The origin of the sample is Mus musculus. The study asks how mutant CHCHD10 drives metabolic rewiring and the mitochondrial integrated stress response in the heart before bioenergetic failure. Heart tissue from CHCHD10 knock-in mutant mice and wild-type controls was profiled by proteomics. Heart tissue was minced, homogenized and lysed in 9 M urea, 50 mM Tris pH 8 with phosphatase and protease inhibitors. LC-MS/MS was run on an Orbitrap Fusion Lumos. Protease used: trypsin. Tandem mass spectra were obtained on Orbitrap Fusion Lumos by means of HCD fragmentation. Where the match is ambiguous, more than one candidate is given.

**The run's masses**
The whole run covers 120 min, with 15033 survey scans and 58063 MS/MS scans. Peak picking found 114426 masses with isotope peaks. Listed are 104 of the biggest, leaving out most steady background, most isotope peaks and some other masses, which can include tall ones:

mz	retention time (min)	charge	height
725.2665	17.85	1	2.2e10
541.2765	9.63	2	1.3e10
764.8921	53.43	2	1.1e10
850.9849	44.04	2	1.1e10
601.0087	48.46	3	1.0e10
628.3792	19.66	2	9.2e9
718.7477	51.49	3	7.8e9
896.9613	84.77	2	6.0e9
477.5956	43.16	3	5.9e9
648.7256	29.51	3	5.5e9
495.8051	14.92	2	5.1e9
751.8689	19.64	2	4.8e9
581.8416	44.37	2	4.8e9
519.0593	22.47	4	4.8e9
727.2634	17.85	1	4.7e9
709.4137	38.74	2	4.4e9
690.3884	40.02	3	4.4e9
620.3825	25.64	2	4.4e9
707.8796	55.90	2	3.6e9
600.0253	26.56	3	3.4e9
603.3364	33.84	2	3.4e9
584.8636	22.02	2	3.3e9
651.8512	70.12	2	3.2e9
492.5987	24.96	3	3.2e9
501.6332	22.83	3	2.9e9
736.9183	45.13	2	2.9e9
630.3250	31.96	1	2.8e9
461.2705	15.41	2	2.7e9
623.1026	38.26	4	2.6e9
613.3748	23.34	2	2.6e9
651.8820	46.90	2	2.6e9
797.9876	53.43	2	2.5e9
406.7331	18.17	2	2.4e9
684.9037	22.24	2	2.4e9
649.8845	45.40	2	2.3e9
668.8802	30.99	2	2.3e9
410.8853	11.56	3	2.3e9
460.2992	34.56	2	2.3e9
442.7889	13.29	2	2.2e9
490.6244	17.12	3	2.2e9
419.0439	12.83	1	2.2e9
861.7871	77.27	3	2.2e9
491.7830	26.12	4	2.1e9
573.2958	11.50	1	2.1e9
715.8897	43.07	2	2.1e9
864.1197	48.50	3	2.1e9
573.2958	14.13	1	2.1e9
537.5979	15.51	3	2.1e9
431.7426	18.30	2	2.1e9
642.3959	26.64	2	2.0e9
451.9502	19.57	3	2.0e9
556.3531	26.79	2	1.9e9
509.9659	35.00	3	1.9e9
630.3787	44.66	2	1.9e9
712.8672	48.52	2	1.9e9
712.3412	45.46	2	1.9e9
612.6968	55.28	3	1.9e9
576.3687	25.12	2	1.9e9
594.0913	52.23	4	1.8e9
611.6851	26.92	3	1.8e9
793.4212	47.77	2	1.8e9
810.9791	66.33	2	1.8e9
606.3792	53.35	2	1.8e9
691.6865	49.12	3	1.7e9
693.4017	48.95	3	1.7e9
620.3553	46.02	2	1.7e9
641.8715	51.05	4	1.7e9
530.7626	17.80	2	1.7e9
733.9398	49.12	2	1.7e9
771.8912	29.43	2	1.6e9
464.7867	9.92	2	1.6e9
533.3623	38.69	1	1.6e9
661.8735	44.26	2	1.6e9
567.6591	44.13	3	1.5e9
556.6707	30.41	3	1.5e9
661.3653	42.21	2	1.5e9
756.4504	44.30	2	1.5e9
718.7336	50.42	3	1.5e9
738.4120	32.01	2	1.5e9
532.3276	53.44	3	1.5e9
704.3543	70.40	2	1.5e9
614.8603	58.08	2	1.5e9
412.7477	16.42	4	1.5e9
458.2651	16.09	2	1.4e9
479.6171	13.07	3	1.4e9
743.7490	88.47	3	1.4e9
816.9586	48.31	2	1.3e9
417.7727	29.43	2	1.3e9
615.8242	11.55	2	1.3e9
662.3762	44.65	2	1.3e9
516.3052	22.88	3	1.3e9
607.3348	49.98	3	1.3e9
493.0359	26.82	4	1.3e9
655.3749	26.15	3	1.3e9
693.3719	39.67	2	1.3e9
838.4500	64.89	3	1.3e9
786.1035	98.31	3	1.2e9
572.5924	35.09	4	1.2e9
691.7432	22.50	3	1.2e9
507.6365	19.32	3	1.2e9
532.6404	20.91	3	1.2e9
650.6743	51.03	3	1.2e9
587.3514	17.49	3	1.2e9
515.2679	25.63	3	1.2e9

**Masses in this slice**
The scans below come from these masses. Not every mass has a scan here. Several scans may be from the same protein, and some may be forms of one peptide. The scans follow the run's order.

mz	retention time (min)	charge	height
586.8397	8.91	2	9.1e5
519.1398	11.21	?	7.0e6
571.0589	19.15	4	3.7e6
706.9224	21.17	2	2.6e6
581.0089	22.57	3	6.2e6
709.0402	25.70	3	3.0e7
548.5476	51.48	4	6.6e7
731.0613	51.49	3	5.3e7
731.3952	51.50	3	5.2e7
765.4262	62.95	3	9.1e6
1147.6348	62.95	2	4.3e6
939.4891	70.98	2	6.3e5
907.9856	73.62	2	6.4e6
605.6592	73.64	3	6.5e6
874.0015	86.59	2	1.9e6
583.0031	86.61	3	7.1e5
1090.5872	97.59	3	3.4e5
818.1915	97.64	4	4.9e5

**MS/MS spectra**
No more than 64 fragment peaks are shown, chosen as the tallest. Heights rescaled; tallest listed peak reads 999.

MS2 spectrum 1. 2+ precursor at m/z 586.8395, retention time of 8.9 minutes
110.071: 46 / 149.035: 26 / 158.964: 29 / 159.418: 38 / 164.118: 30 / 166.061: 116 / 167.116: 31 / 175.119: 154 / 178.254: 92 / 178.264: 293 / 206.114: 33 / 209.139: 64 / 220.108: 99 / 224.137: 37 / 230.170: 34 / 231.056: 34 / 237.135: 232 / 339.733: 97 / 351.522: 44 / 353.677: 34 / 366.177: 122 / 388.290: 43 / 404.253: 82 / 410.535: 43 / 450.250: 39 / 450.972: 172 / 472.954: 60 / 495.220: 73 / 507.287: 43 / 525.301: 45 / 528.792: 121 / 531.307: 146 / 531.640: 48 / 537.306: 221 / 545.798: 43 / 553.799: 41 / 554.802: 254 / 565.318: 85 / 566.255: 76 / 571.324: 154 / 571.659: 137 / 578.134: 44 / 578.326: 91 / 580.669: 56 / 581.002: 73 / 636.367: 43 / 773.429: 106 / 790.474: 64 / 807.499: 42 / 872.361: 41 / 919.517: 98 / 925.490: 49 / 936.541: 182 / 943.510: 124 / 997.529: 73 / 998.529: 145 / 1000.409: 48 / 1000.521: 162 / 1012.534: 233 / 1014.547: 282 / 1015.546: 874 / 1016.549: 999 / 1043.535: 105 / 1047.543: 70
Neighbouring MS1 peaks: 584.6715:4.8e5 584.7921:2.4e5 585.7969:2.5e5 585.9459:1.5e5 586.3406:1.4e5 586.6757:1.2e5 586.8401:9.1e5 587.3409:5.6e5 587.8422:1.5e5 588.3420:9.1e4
Matched peaks:
175.119: y1
807.499: y4
404.253: y4^2+
936.541: y5
537.306: y6^2+
237.135: b2
366.177: b3
495.220: b4
566.255: b5
790.474: y4-17
919.517: y5-17
528.792: y6-17^2+
209.139: a2
578.326: parent-17^2+
110.071: immonium H
Rank 1: VHEEAK(+304.21)R, 99%

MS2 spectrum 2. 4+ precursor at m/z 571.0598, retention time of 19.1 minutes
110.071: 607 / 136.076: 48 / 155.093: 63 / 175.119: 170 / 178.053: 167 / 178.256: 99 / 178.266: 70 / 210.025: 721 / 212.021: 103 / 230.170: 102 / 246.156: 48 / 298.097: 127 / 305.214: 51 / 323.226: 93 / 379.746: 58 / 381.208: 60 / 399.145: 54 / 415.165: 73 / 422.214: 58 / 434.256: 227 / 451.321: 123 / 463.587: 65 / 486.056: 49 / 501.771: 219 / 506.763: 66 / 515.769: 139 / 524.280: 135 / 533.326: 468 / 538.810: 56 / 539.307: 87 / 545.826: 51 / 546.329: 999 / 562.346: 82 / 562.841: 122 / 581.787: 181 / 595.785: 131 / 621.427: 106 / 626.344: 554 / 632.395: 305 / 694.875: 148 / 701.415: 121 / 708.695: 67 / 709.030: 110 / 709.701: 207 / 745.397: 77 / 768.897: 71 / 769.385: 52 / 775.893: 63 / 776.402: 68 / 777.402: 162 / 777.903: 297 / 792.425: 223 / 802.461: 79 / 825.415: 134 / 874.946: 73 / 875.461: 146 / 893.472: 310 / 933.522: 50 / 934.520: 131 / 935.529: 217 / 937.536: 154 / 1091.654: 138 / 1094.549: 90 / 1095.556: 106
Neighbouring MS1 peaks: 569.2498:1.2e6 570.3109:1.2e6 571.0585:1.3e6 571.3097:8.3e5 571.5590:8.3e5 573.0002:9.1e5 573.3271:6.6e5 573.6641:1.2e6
Matched peaks:
175.119: y1
1091.654: y8
546.329: y8^2+
626.344: y9^2+
694.875: y10^2+
463.587: y10^3+
745.397: y11^2+
825.415: y12^2+
874.946: y13^2+
434.256: b1
533.326: b2
632.395: b3
792.425: b4
893.472: b5
515.769: b6^2+
595.785: b7^2+
875.461: b5-18
506.763: b6-18^2+
298.097: internal HC(+57.02)
399.145: internal C(+57.02)TH
110.071: immonium H
305.214: intact tag
Rank 1: (+304.21)-EVVC(+57.02)THC(+57.02)PTGTAGK(+304.21)R, 99%

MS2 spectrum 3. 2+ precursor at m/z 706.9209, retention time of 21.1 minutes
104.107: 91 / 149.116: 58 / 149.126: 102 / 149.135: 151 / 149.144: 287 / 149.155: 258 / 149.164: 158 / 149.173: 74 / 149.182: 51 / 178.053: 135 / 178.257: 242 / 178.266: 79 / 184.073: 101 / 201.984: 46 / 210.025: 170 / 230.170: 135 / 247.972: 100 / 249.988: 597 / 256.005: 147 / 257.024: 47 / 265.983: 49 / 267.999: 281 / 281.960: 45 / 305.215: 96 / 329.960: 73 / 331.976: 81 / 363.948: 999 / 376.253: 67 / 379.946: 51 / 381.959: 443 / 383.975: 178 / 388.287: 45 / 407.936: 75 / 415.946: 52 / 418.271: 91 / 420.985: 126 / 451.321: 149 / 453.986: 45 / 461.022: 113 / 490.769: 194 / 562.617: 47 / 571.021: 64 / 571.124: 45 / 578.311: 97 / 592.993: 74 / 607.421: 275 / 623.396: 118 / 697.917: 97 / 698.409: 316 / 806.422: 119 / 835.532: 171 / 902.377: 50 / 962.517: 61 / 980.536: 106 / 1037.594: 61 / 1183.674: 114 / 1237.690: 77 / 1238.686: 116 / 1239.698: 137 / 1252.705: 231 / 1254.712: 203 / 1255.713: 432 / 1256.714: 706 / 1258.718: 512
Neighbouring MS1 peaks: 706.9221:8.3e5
Matched peaks:
451.321: y1
607.421: y2
835.532: y4
418.271: y4^2+
1037.594: y6
376.253: b1
578.311: b3
806.422: b5
962.517: b6
697.917: parent-18^2+
698.409: parent-17^2+
305.215: intact tag
Rank 1: (+304.21)-ASDLDRK(+304.21), 85%; or other, 15%

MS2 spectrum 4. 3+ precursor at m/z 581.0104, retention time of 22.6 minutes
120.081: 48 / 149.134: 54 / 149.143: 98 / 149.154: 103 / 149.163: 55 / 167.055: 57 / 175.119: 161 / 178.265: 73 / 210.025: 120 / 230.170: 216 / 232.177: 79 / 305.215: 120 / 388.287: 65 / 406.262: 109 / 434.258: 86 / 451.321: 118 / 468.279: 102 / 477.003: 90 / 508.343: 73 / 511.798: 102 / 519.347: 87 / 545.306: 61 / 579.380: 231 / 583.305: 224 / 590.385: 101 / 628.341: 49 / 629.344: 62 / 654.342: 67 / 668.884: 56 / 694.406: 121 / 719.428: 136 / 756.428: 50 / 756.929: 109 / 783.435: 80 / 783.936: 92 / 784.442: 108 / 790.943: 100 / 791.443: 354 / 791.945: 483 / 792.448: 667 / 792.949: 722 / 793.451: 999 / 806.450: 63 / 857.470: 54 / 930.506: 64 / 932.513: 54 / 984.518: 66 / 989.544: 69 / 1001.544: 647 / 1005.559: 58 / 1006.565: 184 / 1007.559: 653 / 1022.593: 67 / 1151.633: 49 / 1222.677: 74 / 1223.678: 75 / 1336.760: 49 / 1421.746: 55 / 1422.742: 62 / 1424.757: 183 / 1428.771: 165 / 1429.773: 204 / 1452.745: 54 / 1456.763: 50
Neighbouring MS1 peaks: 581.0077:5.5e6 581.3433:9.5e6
Matched peaks:
175.119: y1
1022.593: y6
511.798: y6^2+
1151.633: y7
1222.677: y8
406.262: b1
519.347: b2
590.385: b3
719.428: b4
1005.559: y6-17
305.215: intact tag
1223.678: y8 isotope
Rank 1: (+304.21)-TIAEANEK(+304.21)TR, 90%

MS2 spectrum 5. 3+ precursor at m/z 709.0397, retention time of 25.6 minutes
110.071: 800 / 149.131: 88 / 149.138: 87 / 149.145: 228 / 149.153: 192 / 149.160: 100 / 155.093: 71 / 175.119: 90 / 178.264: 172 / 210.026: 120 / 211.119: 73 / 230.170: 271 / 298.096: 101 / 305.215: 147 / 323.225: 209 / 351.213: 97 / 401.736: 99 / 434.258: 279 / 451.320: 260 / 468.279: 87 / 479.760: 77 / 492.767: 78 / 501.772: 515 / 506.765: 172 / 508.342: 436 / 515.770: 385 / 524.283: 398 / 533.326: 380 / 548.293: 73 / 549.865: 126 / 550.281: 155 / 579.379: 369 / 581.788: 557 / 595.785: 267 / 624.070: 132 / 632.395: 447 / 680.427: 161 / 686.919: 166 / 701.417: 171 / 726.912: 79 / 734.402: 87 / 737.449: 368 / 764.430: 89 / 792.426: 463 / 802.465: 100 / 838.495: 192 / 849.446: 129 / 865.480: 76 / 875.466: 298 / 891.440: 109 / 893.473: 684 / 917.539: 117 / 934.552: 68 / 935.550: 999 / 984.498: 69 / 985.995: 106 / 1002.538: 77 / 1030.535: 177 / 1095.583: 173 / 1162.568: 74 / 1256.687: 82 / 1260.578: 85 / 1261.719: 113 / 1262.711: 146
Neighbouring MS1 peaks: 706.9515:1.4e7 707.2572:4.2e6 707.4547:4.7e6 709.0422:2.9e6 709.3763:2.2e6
Relative to scan 2, the neutral mass is about 156.11 Da lighter. Recurring here: that scan's b1, b2, b3, b4, b5, b6^2+ and b7^2+. Moved by the same mass, divided by the ion's charge: that scan's y8 to 935.550 (y7 here), y8^2+ to 468.279 (y7^2+ here), y9^2+ to 548.293 (y8^2+ here).
Matched peaks:
451.320: y1
508.342: y2
579.379: y3
680.427: y4
737.449: y5
838.495: y6
935.550: y7
468.279: y7^2+
1095.583: y8
548.293: y8^2+
434.258: b1
533.326: b2
632.395: b3
792.426: b4
893.473: b5
1030.535: b6
515.770: b6^2+
595.785: b7^2+
917.539: y7-18
875.466: b5-18
506.765: b6-18^2+
764.430: a4
865.480: a5
1002.538: a6
298.096: internal HC(+57.02)
110.071: immonium H
305.215: intact tag
Rank 1: (+304.21)-EVVC(+57.02)THC(+57.02)PTGTAGK(+304.21), 99%

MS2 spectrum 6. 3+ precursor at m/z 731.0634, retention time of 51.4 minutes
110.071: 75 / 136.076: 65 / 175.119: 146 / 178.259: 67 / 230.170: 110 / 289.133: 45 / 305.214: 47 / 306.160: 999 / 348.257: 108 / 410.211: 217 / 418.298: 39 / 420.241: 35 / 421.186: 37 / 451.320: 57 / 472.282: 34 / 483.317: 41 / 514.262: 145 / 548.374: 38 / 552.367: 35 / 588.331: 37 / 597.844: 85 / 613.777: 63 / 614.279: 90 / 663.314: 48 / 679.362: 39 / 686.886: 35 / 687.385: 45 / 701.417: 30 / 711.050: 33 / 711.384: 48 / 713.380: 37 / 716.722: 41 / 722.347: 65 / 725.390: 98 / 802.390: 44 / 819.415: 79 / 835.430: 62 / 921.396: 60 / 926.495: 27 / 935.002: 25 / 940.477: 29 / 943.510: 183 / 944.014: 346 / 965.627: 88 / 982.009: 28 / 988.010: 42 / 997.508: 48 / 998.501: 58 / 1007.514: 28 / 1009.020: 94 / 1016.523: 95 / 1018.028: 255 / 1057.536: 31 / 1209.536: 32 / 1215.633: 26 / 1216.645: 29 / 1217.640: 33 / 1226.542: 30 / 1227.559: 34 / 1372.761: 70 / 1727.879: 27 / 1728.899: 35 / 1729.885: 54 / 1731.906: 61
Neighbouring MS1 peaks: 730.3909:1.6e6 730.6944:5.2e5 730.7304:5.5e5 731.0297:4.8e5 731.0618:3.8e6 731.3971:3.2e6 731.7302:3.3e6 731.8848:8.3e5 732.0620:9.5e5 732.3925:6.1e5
Matched peaks:
175.119: y1
306.160: y2
421.186: y3
819.415: y6
410.211: y6^2+
1226.542: y9
613.777: y9^2+
418.298: b1
965.627: b3
483.317: b3^2+
1372.761: b6
686.886: b6^2+
943.510: b10^2+
289.133: y2-17
802.390: y6-17
935.002: b10-17^2+
725.390: parent-17^3+
514.262: internal EDLR
136.076: immonium Y
305.214: intact tag
614.279: y9^2+ isotope
687.385: b6^2+ isotope
944.014: b10^2+ isotope
Rank 1: (+304.21)-LK(+304.21)DYEDLREDMR, 99%

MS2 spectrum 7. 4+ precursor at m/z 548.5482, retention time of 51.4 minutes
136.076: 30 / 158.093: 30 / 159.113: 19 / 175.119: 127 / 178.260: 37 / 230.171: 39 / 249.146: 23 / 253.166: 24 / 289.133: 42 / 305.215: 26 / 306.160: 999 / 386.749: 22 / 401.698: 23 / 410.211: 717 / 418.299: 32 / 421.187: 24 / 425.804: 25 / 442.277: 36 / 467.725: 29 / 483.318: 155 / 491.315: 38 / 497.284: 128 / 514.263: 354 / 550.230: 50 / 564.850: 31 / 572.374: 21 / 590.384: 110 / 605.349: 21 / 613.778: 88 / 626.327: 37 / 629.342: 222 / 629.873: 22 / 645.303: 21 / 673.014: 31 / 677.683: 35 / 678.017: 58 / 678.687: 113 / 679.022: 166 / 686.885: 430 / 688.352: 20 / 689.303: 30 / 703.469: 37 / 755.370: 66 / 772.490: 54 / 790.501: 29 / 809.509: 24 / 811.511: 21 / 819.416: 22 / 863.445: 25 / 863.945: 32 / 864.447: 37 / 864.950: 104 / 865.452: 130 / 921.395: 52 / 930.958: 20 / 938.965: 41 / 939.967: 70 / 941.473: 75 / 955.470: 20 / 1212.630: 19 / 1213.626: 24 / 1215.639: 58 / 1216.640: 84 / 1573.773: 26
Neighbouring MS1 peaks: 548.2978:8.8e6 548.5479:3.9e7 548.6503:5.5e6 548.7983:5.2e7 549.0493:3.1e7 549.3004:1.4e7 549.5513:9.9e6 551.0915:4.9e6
The same neutral mass as scan 6, in a different charge state and at about the same time. Recurring here: scan 6's b3^2+, b6^2+, y1, y2, y3, y6, y6^2+ and y9^2+.
Matched peaks:
175.119: y1
306.160: y2
421.187: y3
550.230: y4
819.416: y6
410.211: y6^2+
467.725: y7^2+
613.778: y9^2+
418.299: b1
425.804: b2^2+
483.318: b3^2+
564.850: b4^2+
686.885: b6^2+
629.342: b10^3+
158.093: y1-17
289.133: y2-17
689.303: y5-17
401.698: y6-17^2+
514.263: internal EDLR
136.076: immonium Y
305.215: intact tag
Rank 1: (+304.21)-LK(+304.21)DYEDLREDMR, 99%
Probable second peptide in the scan: (+304.21)-VSVISVEEPPQR, 3+, precursor 548.65. Ions: b2 491.315, y4 497.284, b3 590.384, y5 626.327, b4 703.469, y6 755.370, b5 790.501, y8 941.473

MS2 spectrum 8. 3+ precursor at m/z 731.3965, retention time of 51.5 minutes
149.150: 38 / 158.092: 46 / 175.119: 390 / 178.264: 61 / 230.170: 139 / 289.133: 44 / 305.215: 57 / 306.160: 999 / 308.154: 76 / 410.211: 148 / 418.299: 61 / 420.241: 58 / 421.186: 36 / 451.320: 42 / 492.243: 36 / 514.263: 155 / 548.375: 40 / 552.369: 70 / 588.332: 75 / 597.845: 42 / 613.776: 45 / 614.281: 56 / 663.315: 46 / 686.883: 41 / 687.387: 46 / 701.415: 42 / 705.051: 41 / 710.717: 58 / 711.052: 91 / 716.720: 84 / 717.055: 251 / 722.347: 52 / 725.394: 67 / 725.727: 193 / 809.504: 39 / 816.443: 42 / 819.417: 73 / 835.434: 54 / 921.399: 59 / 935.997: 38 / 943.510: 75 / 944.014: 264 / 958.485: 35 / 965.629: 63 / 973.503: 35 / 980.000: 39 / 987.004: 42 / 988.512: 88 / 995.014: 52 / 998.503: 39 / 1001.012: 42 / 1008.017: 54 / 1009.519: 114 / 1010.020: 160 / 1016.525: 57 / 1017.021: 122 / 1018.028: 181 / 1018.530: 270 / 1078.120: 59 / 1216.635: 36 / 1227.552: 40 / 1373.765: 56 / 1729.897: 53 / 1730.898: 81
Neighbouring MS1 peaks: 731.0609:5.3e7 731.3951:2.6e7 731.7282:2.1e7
Matched peaks:
175.119: y1
306.160: y2
421.186: y3
819.417: y6
410.211: y6^2+
613.776: y9^2+
418.299: b1
965.629: b3
686.883: b6^2+
943.510: b10^2+
158.092: y1-17
289.133: y2-17
514.263: internal EDLR
305.215: intact tag
614.281: y9^2+ isotope
687.387: b6^2+ isotope
944.014: b10^2+ isotope
Rank 1: (+304.21)-LK(+304.21)DYEDLREDMR isolated at M+1, 99%

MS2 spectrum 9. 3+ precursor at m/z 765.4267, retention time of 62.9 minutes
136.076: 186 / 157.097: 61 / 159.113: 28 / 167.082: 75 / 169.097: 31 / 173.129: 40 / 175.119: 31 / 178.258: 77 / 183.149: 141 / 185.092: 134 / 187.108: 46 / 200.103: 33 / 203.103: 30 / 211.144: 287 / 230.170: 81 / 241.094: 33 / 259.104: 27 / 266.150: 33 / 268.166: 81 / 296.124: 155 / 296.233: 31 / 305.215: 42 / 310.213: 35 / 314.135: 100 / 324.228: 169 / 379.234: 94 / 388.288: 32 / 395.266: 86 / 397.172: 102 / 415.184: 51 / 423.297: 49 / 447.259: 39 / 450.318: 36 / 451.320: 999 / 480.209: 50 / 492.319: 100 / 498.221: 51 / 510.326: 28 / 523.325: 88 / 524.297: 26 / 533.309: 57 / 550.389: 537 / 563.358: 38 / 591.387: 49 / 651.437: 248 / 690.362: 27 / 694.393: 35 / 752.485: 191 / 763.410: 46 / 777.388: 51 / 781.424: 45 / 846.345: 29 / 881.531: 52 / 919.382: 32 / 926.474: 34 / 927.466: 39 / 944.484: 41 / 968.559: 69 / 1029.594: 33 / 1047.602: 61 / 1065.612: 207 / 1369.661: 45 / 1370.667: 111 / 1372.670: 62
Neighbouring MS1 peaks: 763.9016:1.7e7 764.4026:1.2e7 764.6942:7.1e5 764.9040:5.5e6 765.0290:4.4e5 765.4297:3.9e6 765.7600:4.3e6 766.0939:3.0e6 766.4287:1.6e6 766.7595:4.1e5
Matched peaks:
451.320: y1
550.389: y2
651.437: y3
752.485: y4
881.531: y5
968.559: y6
1065.612: y7
533.309: y7^2+
187.108: b2
1047.602: y7-18
169.097: b2-18
268.166: b3-18
591.387: b6-18
159.113: a2
157.097: internal PS-28
167.082: internal PS-18
183.149: internal PL-28
185.092: internal PS
200.103: internal AQ
203.103: internal TT
211.144: internal PL
241.094: internal GNS-18
259.104: internal GNS
296.124: internal PSE-18
310.213: internal VPL
314.135: internal PSE
324.228: internal PLI
395.266: internal PLIA
415.184: internal PSET
423.297: internal VPLI
523.325: internal PLIAQ
136.076: immonium Y
305.215: intact tag
Rank 1: VSVPLIAQGNSYPSETTVK(+304.21), 90%

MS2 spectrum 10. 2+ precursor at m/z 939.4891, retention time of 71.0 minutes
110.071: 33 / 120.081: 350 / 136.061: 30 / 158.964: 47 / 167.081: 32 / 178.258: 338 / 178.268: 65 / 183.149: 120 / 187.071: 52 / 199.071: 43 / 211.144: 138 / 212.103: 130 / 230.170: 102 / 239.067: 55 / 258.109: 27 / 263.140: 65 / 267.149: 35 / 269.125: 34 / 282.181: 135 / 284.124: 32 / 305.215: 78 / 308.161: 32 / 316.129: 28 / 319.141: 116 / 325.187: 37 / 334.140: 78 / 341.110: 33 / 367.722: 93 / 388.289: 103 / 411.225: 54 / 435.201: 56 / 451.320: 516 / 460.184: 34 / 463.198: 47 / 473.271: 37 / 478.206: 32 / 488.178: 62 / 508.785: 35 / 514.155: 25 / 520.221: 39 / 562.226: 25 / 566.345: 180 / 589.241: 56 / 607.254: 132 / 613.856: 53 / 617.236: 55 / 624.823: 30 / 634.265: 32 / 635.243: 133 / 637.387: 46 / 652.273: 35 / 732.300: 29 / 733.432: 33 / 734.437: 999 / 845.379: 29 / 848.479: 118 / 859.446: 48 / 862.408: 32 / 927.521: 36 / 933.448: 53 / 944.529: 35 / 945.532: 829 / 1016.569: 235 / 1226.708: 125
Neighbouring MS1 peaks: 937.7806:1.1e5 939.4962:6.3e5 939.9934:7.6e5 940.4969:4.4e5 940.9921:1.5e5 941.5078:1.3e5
Matched peaks:
451.320: y1
566.345: y2
637.387: y3
734.437: y4
848.479: y5
945.532: y6
1016.569: y7
508.785: y7^2+
1226.708: y9
613.856: y9^2+
187.071: b2
334.140: b3
652.273: b6
862.408: b8
933.448: b9
927.521: y6-18
316.129: b3-18
463.198: b4-18
520.221: b5-18
634.265: b6-18
635.243: b6-17
732.300: b7-17
845.379: b8-17
183.149: internal PL-28
211.144: internal PL
212.103: internal NP
269.125: internal GNP
282.181: internal PLA
284.124: internal PAD
319.141: internal FGN
325.187: internal NPL
120.081: immonium F
305.215: intact tag
Rank 1: EGFFGNPLAPNPADK(+304.21), 99%

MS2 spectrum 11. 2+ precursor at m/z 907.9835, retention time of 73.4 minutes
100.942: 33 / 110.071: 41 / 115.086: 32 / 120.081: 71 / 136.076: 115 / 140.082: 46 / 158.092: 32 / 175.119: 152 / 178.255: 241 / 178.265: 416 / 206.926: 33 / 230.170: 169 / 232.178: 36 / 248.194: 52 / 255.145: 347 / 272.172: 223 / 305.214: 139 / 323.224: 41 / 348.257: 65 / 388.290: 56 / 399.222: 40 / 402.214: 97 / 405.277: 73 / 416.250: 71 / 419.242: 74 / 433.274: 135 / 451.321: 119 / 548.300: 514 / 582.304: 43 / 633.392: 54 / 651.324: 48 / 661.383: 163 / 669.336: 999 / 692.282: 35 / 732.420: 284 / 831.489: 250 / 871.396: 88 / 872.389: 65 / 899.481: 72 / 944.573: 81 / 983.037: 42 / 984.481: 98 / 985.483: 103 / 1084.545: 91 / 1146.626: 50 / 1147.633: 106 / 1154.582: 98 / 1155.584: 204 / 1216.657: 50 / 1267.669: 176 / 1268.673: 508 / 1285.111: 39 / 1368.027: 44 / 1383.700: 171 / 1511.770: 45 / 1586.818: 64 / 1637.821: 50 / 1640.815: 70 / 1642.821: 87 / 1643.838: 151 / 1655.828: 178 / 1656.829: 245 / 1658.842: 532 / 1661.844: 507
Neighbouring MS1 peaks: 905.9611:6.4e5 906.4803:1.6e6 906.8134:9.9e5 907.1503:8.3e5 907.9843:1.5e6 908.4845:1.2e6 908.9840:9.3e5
Matched peaks:
175.119: y1
272.172: y2
419.242: y3
582.304: y4
669.336: y5
871.396: y7
984.481: y8
1154.582: y10
1267.669: y11
433.274: b1
548.300: b2
661.383: b3
732.420: b4
831.489: b5
944.573: b6
1146.626: b8
158.092: y1-17
255.145: y2-17
402.214: y3-17
651.324: y5-18
405.277: a1
633.392: a3
399.222: internal DIAV
120.081: immonium F
136.076: immonium Y
305.214: intact tag
985.483: y8 isotope
Rank 1: (+304.21)-QDIAVISDSYFPR, 99%

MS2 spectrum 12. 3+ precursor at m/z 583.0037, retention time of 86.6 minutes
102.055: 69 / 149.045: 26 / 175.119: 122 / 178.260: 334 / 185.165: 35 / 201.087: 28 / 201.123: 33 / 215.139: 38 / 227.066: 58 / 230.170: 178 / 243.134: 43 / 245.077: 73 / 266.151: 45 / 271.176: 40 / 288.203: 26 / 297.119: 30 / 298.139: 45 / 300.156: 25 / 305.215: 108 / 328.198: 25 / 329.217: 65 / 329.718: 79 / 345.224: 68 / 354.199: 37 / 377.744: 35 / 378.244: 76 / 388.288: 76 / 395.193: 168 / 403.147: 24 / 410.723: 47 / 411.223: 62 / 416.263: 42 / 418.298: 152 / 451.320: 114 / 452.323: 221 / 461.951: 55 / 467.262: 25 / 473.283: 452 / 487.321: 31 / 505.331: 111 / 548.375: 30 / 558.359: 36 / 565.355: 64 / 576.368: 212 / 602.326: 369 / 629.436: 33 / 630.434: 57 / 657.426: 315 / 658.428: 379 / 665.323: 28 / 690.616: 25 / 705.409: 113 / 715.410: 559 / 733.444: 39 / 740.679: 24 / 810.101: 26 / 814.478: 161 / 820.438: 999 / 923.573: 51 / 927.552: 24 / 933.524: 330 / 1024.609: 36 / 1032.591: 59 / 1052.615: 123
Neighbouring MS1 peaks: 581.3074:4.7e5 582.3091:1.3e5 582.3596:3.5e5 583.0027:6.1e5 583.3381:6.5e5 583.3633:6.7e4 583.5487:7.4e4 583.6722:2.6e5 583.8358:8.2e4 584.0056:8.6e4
Matched peaks:
175.119: y1
288.203: y2
345.224: y3
416.263: y4
473.283: y5
602.326: y6
715.410: y7
814.478: y8
418.298: b1
505.331: b2
576.368: b3
705.409: b4
820.438: b5
933.524: b6
1032.591: b7
271.176: y2-17
328.198: y3-17
487.321: b2-18
558.359: b3-18
548.375: a3
201.087: internal AE
215.139: internal LE-28
227.066: internal ED-18
243.134: internal LE
245.077: internal ED
300.156: internal LEG
403.147: internal SAED
102.055: immonium E
305.215: intact tag
Rank 1: (+304.21)-LSAEDLVLEGAGLR, 99%

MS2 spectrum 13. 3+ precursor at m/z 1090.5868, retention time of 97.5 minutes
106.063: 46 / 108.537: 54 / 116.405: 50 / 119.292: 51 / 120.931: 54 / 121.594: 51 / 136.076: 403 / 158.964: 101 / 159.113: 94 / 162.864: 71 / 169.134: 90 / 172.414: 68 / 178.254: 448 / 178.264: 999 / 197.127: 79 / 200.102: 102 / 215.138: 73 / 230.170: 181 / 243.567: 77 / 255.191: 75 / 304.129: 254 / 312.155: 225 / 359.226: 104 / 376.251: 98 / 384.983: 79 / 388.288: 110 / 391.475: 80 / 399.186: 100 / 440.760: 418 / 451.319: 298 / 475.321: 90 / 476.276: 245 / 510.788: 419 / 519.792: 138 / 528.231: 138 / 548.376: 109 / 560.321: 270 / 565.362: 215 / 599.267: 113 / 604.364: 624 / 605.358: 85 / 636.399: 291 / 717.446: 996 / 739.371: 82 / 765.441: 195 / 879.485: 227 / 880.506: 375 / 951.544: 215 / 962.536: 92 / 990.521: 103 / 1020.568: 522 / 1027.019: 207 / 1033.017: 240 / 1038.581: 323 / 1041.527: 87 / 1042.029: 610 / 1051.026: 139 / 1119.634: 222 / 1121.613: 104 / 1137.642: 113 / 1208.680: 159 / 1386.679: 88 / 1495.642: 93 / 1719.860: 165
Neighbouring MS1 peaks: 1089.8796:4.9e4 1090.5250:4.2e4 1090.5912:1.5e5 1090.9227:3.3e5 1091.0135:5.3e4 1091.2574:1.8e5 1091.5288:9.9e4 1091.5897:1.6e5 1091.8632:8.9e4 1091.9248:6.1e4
Matched peaks:
451.319: y1
565.362: y2
636.399: y3
765.441: y4
879.485: y5
1121.613: y7
1719.860: y13
376.251: b1
475.321: b2
604.364: b3
717.446: b4
880.506: b5
951.544: b6
1038.581: b7
1137.642: b8
1208.680: b9
990.521: y6-18
1020.568: b7-18
1119.634: b8-18
169.134: internal PV-28
197.127: internal PV
200.102: internal AQ
215.138: internal LT
312.155: internal PVD
399.186: internal PVDS
528.231: internal PVDSE
599.267: internal PVDSEA
136.076: immonium Y
Rank 1: (+304.21)-AVEIYASVAQLTPVDSEALENEANK(+304.21), 99%

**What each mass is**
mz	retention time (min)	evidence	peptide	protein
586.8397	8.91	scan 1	VHEEAK(+304.21)R	Lamc1
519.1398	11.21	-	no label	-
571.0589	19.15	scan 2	(+304.21)-EVVC(+57.02)THC(+57.02)PTGTAGK(+304.21)R	Lamc1
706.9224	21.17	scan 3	(+304.21)-ASDLDRK(+304.21)	Lamc1
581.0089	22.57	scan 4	(+304.21)-TIAEANEK(+304.21)TR	Lamc1
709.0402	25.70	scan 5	(+304.21)-EVVC(+57.02)THC(+57.02)PTGTAGK(+304.21)	Lamc1
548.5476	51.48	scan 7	(+304.21)-LK(+304.21)DYEDLREDMR	Lamc1
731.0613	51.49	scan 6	(+304.21)-LK(+304.21)DYEDLREDMR	Lamc1
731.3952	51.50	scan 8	(+304.21)-LK(+304.21)DYEDLREDMR isolated at M+1	Lamc1
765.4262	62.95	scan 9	VSVPLIAQGNSYPSETTVK(+304.21)	Lamc1
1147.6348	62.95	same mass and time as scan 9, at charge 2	VSVPLIAQGNSYPSETTVK(+304.21)	Lamc1
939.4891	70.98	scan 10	EGFFGNPLAPNPADK(+304.21)	Lamc1
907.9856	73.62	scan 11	(+304.21)-QDIAVISDSYFPR	Lamc1
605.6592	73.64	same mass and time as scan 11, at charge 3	(+304.21)-QDIAVISDSYFPR	Lamc1
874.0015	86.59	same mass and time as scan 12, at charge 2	(+304.21)-LSAEDLVLEGAGLR	Lamc1
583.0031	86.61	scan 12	(+304.21)-LSAEDLVLEGAGLR	Lamc1
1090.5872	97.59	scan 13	(+304.21)-AVEIYASVAQLTPVDSEALENEANK(+304.21)	Lamc1
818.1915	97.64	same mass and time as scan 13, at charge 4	(+304.21)-AVEIYASVAQLTPVDSEALENEANK(+304.21)	Lamc1

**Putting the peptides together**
- Scans 1, 2, 3, 4, 5, 6, 7, 8, 9, 10, 11, 12 and 13: 11 peptides of Laminin subunit gamma-1 (Lamc1, P02468). These scans cover residues 543-555, 588-620, 787-801, 864-878, 1251-1257, 1262-1286, 1302-1313, 1395-1404 and 1549-1555 of its 1607 residues.